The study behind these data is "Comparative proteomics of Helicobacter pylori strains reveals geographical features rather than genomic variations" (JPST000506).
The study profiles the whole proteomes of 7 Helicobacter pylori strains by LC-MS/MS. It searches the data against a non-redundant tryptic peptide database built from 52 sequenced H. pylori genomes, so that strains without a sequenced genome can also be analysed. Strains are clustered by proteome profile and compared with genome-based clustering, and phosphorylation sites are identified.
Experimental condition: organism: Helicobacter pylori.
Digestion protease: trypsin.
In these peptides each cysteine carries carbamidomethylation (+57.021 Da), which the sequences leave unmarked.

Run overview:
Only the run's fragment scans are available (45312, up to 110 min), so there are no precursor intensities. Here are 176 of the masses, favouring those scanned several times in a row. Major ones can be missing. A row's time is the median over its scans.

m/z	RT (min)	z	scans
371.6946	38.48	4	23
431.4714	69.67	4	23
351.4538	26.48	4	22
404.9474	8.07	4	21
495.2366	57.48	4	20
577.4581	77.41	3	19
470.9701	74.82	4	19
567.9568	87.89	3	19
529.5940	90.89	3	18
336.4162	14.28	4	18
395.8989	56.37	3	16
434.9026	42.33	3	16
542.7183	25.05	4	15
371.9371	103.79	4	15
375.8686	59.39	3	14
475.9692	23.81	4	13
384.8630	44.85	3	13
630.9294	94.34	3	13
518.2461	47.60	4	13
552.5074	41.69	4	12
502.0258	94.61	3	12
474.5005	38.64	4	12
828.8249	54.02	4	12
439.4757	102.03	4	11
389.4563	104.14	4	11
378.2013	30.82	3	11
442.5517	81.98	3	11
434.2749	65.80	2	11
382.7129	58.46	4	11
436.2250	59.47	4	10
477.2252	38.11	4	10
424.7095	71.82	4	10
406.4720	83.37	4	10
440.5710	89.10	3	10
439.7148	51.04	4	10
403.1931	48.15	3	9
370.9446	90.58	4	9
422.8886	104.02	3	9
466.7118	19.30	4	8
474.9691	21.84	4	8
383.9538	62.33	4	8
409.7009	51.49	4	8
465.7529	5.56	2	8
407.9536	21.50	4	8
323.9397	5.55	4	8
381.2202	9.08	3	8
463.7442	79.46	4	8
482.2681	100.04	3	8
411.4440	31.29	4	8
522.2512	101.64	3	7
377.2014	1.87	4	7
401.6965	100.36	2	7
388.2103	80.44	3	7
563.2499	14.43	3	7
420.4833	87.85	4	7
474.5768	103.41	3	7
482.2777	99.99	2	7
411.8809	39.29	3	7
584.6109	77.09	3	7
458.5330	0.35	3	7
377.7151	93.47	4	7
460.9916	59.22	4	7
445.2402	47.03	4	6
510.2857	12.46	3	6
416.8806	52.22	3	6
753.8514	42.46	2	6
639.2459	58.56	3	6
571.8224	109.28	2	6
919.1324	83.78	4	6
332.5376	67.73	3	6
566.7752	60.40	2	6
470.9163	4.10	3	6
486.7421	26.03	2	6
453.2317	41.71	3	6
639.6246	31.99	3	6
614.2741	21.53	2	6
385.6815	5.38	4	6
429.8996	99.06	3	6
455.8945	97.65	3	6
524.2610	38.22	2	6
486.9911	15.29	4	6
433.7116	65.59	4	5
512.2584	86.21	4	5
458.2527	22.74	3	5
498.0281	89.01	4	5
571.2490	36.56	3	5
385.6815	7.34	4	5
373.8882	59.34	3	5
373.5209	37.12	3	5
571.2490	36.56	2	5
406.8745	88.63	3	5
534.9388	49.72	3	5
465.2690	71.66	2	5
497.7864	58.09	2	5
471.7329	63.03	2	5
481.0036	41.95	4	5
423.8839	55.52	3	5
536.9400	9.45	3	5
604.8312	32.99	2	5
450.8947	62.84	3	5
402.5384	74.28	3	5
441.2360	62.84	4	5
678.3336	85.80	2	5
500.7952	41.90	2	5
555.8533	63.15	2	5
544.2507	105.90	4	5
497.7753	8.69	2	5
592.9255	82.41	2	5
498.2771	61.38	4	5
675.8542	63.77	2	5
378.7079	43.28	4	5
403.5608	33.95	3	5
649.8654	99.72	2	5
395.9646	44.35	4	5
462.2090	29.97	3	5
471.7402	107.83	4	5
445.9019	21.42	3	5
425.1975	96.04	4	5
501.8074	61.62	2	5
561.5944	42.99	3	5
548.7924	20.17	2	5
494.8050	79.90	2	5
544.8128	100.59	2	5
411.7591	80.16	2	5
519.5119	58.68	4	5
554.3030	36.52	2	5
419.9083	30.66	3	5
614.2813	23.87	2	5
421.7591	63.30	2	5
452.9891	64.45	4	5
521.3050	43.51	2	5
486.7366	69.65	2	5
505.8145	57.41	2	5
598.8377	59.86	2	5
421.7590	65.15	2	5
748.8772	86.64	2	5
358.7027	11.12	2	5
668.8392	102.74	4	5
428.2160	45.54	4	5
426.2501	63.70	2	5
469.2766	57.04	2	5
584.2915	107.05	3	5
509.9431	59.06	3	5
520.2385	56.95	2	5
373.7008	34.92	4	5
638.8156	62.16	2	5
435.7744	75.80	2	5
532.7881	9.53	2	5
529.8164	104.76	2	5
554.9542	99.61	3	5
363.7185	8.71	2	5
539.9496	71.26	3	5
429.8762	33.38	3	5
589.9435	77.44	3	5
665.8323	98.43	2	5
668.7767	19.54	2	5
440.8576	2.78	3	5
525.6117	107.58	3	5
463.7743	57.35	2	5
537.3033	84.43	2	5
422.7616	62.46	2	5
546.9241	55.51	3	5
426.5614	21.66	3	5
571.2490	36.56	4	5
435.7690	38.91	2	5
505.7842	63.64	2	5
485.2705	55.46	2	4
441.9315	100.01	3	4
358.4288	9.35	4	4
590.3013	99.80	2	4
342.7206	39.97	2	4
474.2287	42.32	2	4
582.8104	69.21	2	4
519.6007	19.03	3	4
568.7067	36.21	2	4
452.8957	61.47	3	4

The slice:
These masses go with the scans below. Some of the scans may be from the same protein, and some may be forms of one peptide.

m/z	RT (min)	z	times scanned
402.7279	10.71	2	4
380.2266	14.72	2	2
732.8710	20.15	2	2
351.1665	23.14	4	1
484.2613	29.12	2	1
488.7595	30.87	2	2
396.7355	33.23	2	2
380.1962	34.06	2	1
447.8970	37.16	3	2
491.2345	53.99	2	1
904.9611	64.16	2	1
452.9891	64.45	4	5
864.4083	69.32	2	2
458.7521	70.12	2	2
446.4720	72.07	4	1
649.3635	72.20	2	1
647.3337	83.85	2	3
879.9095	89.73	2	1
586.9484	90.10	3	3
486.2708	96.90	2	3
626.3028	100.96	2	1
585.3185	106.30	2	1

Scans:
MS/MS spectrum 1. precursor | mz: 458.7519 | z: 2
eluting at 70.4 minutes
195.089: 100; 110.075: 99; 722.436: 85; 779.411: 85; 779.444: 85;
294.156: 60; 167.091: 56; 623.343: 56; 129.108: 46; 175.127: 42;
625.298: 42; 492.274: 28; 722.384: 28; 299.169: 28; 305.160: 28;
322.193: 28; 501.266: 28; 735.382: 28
Candidate sequences:
#1 HGVSLTFR (98%)
Protein: D-lactate dehydrogenase (cytochrome) (HGK51_05840, A0ABD7CDB4)
Peak annotations: 322.193 -> y2; 623.343 -> y5; 779.444 -> y7; 195.089 -> b2; 294.156 -> b3; 305.160 -> y2-17; 167.091 -> a2

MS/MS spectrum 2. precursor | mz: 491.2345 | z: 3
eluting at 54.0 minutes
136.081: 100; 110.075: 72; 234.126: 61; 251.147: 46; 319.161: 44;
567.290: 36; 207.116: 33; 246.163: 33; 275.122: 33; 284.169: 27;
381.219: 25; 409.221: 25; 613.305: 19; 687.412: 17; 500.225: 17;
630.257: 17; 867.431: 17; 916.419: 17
Candidate sequences:
#1 LHASFGYEGEPHK (99%)
Protein: Chaperone protein DnaJ (dnaJ, A0A1Q2PQG5)
Peak annotations: 284.169 -> y2; 381.219 -> y3; 567.290 -> y5; 916.419 -> y8; 251.147 -> b2; 409.221 -> b4; 613.305 -> b6

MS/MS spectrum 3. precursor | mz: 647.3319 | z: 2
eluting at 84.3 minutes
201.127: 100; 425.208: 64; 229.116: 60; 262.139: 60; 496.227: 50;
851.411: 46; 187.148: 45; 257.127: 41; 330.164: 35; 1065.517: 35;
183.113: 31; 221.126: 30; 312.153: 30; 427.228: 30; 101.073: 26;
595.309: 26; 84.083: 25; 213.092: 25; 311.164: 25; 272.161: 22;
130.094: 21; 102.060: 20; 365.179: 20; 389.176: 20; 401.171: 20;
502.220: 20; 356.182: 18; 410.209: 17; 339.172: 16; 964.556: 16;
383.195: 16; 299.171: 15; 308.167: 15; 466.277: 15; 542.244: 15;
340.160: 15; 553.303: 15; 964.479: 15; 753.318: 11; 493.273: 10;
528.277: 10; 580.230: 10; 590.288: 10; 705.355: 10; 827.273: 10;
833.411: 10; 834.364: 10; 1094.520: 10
Candidate sequences:
#1 VETLGAQVAYDK (99%)
Protein: Lipase (B0X69_02455, A0A4Y4X1Q0)
Peak annotations: 262.139 -> y2; 425.208 -> y3; 595.309 -> y5; 851.411 -> y8; 229.116 -> b2; 330.164 -> b3; 705.355 -> y6-18; 833.411 -> y8-18; 312.153 -> b3-18; 553.303 -> b6-18; 201.127 -> a2; 272.161 -> internal TLG; 299.171 -> internal AQV

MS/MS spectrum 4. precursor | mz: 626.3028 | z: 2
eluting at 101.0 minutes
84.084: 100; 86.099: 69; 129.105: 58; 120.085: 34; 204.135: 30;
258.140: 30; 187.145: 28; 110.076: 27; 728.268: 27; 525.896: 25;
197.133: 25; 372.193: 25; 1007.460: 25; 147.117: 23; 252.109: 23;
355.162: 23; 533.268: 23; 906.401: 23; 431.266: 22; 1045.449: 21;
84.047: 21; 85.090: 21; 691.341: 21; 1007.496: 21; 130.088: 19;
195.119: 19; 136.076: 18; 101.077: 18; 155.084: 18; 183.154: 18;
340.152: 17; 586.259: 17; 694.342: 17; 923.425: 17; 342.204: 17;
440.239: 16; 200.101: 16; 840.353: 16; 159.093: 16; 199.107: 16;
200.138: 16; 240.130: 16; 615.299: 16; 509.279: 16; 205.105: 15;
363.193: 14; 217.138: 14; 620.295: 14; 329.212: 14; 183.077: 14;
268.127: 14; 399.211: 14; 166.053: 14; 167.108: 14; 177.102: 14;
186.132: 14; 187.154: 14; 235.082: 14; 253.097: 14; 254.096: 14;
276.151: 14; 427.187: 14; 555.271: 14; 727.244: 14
Candidate sequences:
#1 FPTSQASAWEK (90%)
Protein: a variant or close relative of Iron-regulated outer membrane protein FrpB (frpB_2, A0A7G1HNH9)
Peak annotations: 276.151 -> y2; 533.268 -> y4; 620.295 -> y5; 691.341 -> y6; 1007.496 -> y9; 130.088 -> y1-17; 258.140 -> y2-18; 159.093 -> Imm-W

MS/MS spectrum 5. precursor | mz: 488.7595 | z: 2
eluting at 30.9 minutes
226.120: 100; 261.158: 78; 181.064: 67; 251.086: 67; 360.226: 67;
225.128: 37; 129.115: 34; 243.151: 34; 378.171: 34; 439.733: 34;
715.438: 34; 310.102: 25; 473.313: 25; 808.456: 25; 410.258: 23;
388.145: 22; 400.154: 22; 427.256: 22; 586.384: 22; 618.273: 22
Candidate sequences:
#1 NM[Oxidation]ELLVNK (99%)
Protein: Lipase (B0X69_02455, A0A4Y4X1Q0)
Peak annotations: 261.158 -> y2; 360.226 -> y3; 473.313 -> y4; 586.384 -> y5; 715.438 -> y6

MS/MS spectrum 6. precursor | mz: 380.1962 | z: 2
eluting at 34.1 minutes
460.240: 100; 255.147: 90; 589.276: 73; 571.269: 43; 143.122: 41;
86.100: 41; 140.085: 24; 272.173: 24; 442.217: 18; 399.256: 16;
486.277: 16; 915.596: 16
Candidate sequences:
#1 GLEGMPR (99%)
Protein: D-lactate dehydrogenase (cytochrome) (HGK51_05840, A0ABD7CDB4)
Peak annotations: 272.173 -> y2; 460.240 -> y4; 589.276 -> y5; 255.147 -> y2-17; 571.269 -> y5-18

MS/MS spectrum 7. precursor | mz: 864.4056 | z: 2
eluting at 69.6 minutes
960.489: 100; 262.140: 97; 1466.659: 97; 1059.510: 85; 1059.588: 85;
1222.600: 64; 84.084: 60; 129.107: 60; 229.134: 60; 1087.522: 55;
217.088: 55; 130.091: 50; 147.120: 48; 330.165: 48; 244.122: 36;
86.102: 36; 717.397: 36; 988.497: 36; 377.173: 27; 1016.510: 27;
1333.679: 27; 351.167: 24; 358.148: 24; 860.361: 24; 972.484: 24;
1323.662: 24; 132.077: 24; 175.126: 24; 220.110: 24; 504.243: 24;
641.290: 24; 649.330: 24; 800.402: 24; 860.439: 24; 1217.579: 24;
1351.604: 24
Candidate sequences:
#1 SELYRPNQVYTDDK (99%)
Protein: Iron-regulated outer membrane protein FrpB (frpB_2, A0A7G1HNH9)
Peak annotations: 262.140 -> y2; 377.173 -> y3; 641.290 -> y5; 217.088 -> b2; 330.165 -> b3; 649.330 -> b5; 860.439 -> b7; 988.497 -> b8; 1217.579 -> y10-18; 1333.679 -> b11-18

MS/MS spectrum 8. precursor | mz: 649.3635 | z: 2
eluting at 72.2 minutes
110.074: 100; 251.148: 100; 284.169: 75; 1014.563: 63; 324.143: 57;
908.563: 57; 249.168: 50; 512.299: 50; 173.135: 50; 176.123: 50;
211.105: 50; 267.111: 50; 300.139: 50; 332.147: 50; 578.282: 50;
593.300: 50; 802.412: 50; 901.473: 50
Candidate sequences:
#1 KCTLGEIVIHK (90%)
Protein: D-lactate dehydrogenase (cytochrome) (HGK51_05840, A0ABD7CDB4)
Peak annotations: 284.169 -> y2; 908.563 -> y8; 802.412 -> b7; 901.473 -> b8; 1014.563 -> b9; 110.074 -> Imm-H

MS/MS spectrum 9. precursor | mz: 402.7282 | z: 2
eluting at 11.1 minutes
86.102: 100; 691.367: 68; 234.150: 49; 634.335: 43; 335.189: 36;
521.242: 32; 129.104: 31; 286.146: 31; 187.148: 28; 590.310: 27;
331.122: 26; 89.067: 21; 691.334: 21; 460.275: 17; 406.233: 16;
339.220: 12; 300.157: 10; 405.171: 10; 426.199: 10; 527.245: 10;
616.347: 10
Candidate sequences:
#1 LGIDATSK (98%)
Protein: Menaquinone biosynthesis decarboxylase (HGK51_05000, A0ABD7CCS2) (or a close relative)
Peak annotations: 335.189 -> y3; 406.233 -> y4; 634.335 -> y6; 691.367 -> y7; 129.104 -> y1-18; 300.157 -> internal IDA

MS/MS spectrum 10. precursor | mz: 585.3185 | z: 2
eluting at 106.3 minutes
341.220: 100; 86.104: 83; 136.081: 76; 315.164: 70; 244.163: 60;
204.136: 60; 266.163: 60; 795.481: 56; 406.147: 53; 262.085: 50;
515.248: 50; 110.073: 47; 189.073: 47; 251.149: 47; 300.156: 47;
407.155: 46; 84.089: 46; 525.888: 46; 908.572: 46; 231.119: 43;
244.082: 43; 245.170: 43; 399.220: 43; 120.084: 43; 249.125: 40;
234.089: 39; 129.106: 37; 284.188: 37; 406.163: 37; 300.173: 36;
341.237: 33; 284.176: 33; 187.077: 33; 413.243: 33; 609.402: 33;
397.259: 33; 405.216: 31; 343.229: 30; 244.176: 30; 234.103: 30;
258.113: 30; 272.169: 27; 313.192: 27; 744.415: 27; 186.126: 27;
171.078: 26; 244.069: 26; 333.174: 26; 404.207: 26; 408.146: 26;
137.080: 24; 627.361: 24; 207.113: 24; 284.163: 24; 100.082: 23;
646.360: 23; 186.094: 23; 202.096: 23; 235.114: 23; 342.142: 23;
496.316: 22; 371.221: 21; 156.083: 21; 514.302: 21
Candidate sequences:
#1 CTLGEIVIHK (90%)
Protein: D-lactate dehydrogenase (cytochrome) (HGK51_05840, A0ABD7CDB4)
Peak annotations: 284.176 -> y2; 397.259 -> y3; 496.316 -> y4; 609.402 -> y5; 795.481 -> y7; 908.572 -> y8; 262.085 -> b2; 266.163 -> y2-18; 234.089 -> a2; 110.073 -> Imm-H

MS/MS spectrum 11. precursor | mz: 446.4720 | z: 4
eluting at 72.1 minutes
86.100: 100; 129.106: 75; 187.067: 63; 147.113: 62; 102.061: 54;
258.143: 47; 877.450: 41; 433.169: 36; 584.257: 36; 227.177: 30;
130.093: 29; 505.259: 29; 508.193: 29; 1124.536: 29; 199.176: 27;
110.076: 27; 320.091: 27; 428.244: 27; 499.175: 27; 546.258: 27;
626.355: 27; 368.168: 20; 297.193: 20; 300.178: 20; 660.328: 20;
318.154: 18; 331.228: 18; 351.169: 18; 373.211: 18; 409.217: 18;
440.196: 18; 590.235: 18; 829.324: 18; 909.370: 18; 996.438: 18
Candidate sequences:
#1 ILGM[Oxidation]DLSCGGHLTHGAK (90%)
Protein: Serine hydroxymethyltransferase (glyA, P56089)
Peak annotations: 147.113 -> y1; 626.355 -> y6; 877.450 -> y9; 1124.536 -> y11; 227.177 -> b2; 546.258 -> b5; 258.143 -> y3-17; 373.211 -> y7-18(2+); 320.091 -> internal GM[Oxidation]D; 409.217 -> internal GHLT

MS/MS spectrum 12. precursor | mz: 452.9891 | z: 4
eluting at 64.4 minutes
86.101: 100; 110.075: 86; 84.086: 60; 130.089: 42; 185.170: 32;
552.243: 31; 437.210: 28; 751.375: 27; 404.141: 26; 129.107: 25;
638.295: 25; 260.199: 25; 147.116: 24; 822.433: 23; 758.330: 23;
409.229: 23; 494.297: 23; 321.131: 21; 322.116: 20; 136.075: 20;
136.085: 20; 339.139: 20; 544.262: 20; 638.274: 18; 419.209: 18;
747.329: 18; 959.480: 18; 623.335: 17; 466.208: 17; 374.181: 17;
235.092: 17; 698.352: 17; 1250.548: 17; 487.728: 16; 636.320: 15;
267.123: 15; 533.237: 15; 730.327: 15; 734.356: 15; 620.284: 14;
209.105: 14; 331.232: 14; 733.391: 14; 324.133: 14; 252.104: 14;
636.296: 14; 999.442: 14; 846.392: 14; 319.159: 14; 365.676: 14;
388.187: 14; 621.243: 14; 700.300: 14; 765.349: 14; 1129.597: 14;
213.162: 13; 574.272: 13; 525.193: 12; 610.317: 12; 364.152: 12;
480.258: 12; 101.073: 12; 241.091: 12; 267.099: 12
Candidate sequences:
#1 VLSNHEGLHAQEYAIK (99%)
Protein: Lipase (B0X69_02455, A0A4Y4X1Q0)
Peak annotations: 260.199 -> y2; 331.232 -> y3; 494.297 -> y4; 623.335 -> y5; 822.433 -> y7; 959.480 -> y8; 480.258 -> y8(2+); 1129.597 -> y10; 698.352 -> y12(2+); 213.162 -> b2; 130.089 -> y1-17; 733.391 -> y6-18; 136.075 -> Imm-Y

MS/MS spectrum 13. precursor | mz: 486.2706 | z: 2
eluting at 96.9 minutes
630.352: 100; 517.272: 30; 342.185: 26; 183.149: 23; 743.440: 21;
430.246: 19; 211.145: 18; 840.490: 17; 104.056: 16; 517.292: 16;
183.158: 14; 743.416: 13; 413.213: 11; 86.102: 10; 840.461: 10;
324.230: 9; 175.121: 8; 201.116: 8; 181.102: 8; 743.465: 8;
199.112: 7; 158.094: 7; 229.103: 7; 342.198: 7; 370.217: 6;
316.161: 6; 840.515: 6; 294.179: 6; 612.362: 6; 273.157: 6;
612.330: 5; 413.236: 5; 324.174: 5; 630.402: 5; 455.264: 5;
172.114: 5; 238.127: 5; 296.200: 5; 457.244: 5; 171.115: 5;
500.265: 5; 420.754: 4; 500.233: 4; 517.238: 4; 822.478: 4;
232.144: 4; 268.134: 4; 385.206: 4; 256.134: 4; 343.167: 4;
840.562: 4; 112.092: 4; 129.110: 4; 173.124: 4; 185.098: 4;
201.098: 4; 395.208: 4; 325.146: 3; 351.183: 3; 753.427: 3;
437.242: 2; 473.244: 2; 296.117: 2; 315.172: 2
Candidate sequences:
#1 MPILSPTGR (99%)
Protein: Lipase (B0X69_02455, A0A4Y4X1Q0)
Peak annotations: 175.121 -> y1; 232.144 -> y2; 430.246 -> y4; 517.272 -> y5; 630.352 -> y6; 743.440 -> y7; 840.490 -> y8; 420.754 -> y8(2+); 229.103 -> b2; 342.185 -> b3; 455.264 -> b4; 158.094 -> y1-17; 315.172 -> y3-18; 316.161 -> y3-17; 413.213 -> y4-17; 822.478 -> y8-18; 324.174 -> b3-18; 183.149 -> internal PI-28; 211.145 -> internal PI; 324.230 -> internal PIL

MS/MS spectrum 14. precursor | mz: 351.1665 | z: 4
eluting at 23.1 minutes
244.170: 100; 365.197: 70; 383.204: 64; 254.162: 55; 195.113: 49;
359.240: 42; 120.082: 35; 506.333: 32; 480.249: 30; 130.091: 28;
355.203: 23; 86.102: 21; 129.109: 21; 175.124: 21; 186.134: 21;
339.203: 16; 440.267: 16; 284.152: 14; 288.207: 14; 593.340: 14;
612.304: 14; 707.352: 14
Candidate sequences: no reliable match

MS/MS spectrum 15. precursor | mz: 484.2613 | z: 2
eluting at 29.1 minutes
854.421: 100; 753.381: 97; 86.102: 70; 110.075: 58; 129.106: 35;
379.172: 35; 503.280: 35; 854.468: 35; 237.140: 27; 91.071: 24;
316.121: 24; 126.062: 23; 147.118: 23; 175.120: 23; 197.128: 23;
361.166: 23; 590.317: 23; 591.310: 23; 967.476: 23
Candidate sequences:
#1 ITYSQVTR (98%)
Protein: Iron-regulated outer membrane protein FrpB (frpB_2, A0A7G1HNH9)
Peak annotations: 175.120 -> y1; 590.317 -> y5; 753.381 -> y6; 854.421 -> y7; 197.128 -> b2-18

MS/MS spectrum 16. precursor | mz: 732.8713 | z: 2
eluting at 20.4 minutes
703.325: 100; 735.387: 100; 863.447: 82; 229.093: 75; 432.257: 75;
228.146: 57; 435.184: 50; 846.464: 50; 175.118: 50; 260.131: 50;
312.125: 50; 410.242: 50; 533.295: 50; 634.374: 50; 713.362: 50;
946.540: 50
Candidate sequences:
#1 ILNNM[Oxidation]QTTTSVAR (90%)
Protein: D-lactate dehydrogenase (cytochrome) (HGK51_05840, A0ABD7CDB4)
Peak annotations: 175.118 -> y1; 432.257 -> y4; 533.295 -> y5; 735.387 -> y7; 863.447 -> y8

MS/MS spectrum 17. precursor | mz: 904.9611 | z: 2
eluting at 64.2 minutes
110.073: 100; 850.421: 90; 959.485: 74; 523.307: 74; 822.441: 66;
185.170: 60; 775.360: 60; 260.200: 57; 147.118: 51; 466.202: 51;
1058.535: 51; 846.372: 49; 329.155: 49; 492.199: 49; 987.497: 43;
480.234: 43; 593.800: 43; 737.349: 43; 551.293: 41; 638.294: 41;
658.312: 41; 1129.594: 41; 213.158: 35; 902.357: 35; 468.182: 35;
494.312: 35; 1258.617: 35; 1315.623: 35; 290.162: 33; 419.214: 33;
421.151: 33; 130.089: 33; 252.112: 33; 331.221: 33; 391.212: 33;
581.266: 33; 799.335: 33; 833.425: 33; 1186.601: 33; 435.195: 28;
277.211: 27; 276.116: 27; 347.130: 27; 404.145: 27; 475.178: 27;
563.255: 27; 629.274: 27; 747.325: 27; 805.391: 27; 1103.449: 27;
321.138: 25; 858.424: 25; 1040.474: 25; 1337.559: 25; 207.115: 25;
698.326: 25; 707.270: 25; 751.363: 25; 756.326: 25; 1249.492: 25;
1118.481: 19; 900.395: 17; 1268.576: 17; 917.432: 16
The same neutral mass as scan 12, in a different charge state and at about the same time. Recurring here: that scan's b2, y2, y7, y8 and y10.
Candidate sequences:
#1 VLSNHEGLHAQEYAIK (99%)
Protein: Lipase (B0X69_02455, A0A4Y4X1Q0)
Peak annotations: 260.200 -> y2; 822.441 -> y7; 959.485 -> y8; 1129.594 -> y10; 213.158 -> b2; 551.293 -> b5; 737.349 -> b7; 987.497 -> b9; 1058.535 -> b10; 1186.601 -> b11; 593.800 -> b11(2+); 1315.623 -> b12; 658.312 -> b12(2+); 775.360 -> b14(2+); 130.089 -> y1-17; 833.425 -> b8-17; 466.202 -> internal HAQE; 468.182 -> internal SNHE; 110.073 -> Imm-H

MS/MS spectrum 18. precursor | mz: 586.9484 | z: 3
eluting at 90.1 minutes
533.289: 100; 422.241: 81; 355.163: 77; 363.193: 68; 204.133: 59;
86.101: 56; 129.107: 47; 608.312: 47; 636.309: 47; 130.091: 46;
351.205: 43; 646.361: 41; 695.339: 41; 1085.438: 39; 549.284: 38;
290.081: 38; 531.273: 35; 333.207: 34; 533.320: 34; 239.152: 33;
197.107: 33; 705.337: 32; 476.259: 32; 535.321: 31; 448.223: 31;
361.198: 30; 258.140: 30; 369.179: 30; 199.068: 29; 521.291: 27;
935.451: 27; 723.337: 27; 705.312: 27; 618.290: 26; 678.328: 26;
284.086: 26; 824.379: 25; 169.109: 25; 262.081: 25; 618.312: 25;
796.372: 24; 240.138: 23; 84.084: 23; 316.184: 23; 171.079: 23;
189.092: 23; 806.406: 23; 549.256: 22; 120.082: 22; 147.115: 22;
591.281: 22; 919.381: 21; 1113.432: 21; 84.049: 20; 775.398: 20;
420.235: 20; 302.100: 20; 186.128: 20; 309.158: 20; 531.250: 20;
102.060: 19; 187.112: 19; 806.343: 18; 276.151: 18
Candidate sequences:
#1 RGFSTSSTCEIGLSEK (99%)
Protein: D-lactate dehydrogenase (cytochrome) (HGK51_05840, A0ABD7CDB4)
Peak annotations: 147.115 -> y1; 276.151 -> y2; 363.193 -> y3; 533.289 -> y5; 935.451 -> y8; 361.198 -> b3; 448.223 -> b4; 549.284 -> b5; 636.309 -> b6; 723.337 -> b7; 824.379 -> b8; 258.140 -> y2-18; 197.107 -> b2-17; 531.273 -> b5-18; 618.290 -> b6-18; 705.337 -> b7-18; 333.207 -> a3; 420.235 -> a4; 608.312 -> a6; 120.082 -> Imm-F

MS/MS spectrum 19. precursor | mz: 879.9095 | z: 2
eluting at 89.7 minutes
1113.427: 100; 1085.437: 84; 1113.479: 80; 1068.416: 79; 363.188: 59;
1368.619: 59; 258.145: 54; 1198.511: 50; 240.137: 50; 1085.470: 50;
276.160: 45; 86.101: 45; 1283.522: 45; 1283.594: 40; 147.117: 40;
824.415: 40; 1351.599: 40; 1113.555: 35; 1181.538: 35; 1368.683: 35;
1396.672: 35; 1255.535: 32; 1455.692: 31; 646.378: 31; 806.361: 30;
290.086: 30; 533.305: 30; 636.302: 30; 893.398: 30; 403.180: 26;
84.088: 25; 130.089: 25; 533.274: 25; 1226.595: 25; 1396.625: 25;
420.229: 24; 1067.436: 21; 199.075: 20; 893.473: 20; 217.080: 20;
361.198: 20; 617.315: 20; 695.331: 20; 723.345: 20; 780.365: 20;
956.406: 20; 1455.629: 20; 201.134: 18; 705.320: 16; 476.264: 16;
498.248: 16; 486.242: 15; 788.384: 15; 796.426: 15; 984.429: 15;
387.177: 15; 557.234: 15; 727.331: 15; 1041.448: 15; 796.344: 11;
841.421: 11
Same neutral mass as scan 18, in a different charge state and at about the same time. The peaks in common include scan 18's b3, b6, b7, y2 and y3.
Candidate sequences:
#1 RGFSTSSTCEIGLSEK (99%)
Protein: D-lactate dehydrogenase (cytochrome) (HGK51_05840, A0ABD7CDB4)
Peak annotations: 276.160 -> y2; 363.188 -> y3; 476.264 -> y4; 646.378 -> y6; 361.198 -> b3; 636.302 -> b6; 723.345 -> b7; 984.429 -> b9; 1113.479 -> b10; 557.234 -> b10(2+); 1283.594 -> b12; 1396.672 -> b13; 258.145 -> y2-18; 705.320 -> b7-18; 1085.470 -> a10

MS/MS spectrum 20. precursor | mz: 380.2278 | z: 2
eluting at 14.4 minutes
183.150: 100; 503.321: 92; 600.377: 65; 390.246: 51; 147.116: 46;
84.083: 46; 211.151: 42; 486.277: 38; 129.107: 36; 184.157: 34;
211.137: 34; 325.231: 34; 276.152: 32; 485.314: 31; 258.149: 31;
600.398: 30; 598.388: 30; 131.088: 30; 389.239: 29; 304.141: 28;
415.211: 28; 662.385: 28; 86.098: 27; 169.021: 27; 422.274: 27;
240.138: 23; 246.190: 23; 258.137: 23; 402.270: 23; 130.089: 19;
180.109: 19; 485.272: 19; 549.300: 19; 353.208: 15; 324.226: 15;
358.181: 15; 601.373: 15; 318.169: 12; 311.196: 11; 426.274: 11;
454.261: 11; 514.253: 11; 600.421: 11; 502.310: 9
Candidate sequences: no confident match

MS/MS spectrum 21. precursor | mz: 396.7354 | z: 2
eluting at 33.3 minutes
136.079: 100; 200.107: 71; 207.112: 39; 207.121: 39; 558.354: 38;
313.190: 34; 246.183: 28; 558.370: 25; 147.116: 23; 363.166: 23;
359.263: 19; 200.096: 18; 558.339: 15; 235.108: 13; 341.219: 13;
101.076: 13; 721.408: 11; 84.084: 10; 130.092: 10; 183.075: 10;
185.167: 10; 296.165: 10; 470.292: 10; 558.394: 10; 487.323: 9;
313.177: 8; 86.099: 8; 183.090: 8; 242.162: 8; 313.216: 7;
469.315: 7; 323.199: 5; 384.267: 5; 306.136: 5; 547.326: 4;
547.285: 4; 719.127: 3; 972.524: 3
Candidate sequences:
#1 AYAQLVK (98%)
Protein: Serine hydroxymethyltransferase (glyA, P56089)
Peak annotations: 246.183 -> y2; 359.263 -> y3; 487.323 -> y4; 558.354 -> y5; 235.108 -> b2; 547.285 -> b5; 469.315 -> y4-18; 470.292 -> y4-17; 207.112 -> a2; 341.219 -> internal QLV; 363.166 -> internal YAQ; 86.099 -> Imm-L/I; 136.079 -> Imm-Y

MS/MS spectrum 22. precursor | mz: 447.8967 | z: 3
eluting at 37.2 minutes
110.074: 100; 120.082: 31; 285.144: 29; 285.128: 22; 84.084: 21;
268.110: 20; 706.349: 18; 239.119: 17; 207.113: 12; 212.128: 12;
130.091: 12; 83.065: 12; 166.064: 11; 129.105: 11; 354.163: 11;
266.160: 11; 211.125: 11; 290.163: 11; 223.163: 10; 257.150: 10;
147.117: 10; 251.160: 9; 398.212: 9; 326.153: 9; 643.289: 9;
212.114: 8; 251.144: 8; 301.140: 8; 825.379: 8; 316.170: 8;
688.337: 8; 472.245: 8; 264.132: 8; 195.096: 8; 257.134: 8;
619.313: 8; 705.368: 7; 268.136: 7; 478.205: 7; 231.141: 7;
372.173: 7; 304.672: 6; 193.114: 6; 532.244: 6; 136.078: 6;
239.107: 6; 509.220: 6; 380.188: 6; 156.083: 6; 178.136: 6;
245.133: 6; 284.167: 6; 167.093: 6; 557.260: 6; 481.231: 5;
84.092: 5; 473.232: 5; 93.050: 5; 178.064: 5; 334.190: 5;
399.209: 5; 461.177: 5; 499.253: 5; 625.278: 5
Candidate sequences:
#1 FHLTHSFSTHK (99%)
Protein: Menaquinone biosynthesis decarboxylase (HGK51_05000, A0ABD7CCS2) (or a close relative)
Peak annotations: 284.167 -> y2; 193.114 -> y3(2+); 472.245 -> y4; 619.313 -> y5; 706.349 -> y6; 285.128 -> b2; 398.212 -> b3; 499.253 -> b4; 266.160 -> y2-18; 688.337 -> y6-18; 825.379 -> y7-18; 257.134 -> a2; 110.074 -> Imm-H; 120.082 -> Imm-F

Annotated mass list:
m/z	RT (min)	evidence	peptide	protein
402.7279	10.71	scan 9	LGIDATSK	Menaquinone biosynthesis decarboxylase (A0ABD7CCS2) (or a close relative)
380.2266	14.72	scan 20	unknown	-
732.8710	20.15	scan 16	ILNNM[Oxidation]QTTTSVAR	D-lactate dehydrogenase (cytochrome) (A0ABD7CDB4)
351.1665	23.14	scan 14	unknown	-
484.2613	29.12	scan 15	ITYSQVTR	Iron-regulated outer membrane protein FrpB (A0A7G1HNH9)
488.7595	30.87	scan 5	NM[Oxidation]ELLVNK	Lipase (A0A4Y4X1Q0)
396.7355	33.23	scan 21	AYAQLVK	glyA
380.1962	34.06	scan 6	GLEGMPR	D-lactate dehydrogenase (cytochrome) (A0ABD7CDB4)
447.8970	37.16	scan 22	FHLTHSFSTHK	Menaquinone biosynthesis decarboxylase (A0ABD7CCS2) (or a close relative)
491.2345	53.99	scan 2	LHASFGYEGEPHK	dnaJ
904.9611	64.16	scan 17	VLSNHEGLHAQEYAIK	Lipase (A0A4Y4X1Q0)
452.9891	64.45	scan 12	VLSNHEGLHAQEYAIK	Lipase (A0A4Y4X1Q0)
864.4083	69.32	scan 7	SELYRPNQVYTDDK	Iron-regulated outer membrane protein FrpB (A0A7G1HNH9)
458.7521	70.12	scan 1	HGVSLTFR	D-lactate dehydrogenase (cytochrome) (A0ABD7CDB4)
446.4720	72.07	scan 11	ILGM[Oxidation]DLSCGGHLTHGAK	glyA
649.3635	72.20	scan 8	KCTLGEIVIHK	D-lactate dehydrogenase (cytochrome) (A0ABD7CDB4)
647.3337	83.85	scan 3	VETLGAQVAYDK	Lipase (A0A4Y4X1Q0)
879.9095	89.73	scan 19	RGFSTSSTCEIGLSEK	D-lactate dehydrogenase (cytochrome) (A0ABD7CDB4)
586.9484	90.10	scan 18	RGFSTSSTCEIGLSEK	D-lactate dehydrogenase (cytochrome) (A0ABD7CDB4)
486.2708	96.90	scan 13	MPILSPTGR	Lipase (A0A4Y4X1Q0)
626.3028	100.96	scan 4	FPTSQASAWEK	a variant or close relative of Iron-regulated outer membrane protein FrpB (A0A7G1HNH9)
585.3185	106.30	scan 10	CTLGEIVIHK	D-lactate dehydrogenase (cytochrome) (A0ABD7CDB4)

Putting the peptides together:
- Scans 1, 6, 8, 10, 16, 18 and 19: 6 peptides of D-lactate dehydrogenase (cytochrome) (HGK51_05840, A0ABD7CDB4). These scans cover residues 63-70, 316-322, 645-657, 867-877 and 914-929 of its 946 residues.
- Scans 3, 5, 12, 13 and 17: 4 peptides of Lipase (B0X69_02455, A0A4Y4X1Q0). These scans cover residues 57-72, 259-270, 385-393 and 417-424 of its 510 residues.
- Scans 4, 7 and 15: 3 peptides of Iron-regulated outer membrane protein FrpB (frpB_2, A0A7G1HNH9) or of its close relatives.
- Scans 9 and 22: 2 peptides of Menaquinone biosynthesis decarboxylase (HGK51_05000, A0ABD7CCS2). These scans cover residues 444-451 and 603-613 of its 616 residues. Each could also come from a close relative.
- Scans 11 and 21: 2 peptides of Serine hydroxymethyltransferase (glyA, P56089). These scans cover residues 113-129 and 281-287 of its 416 residues.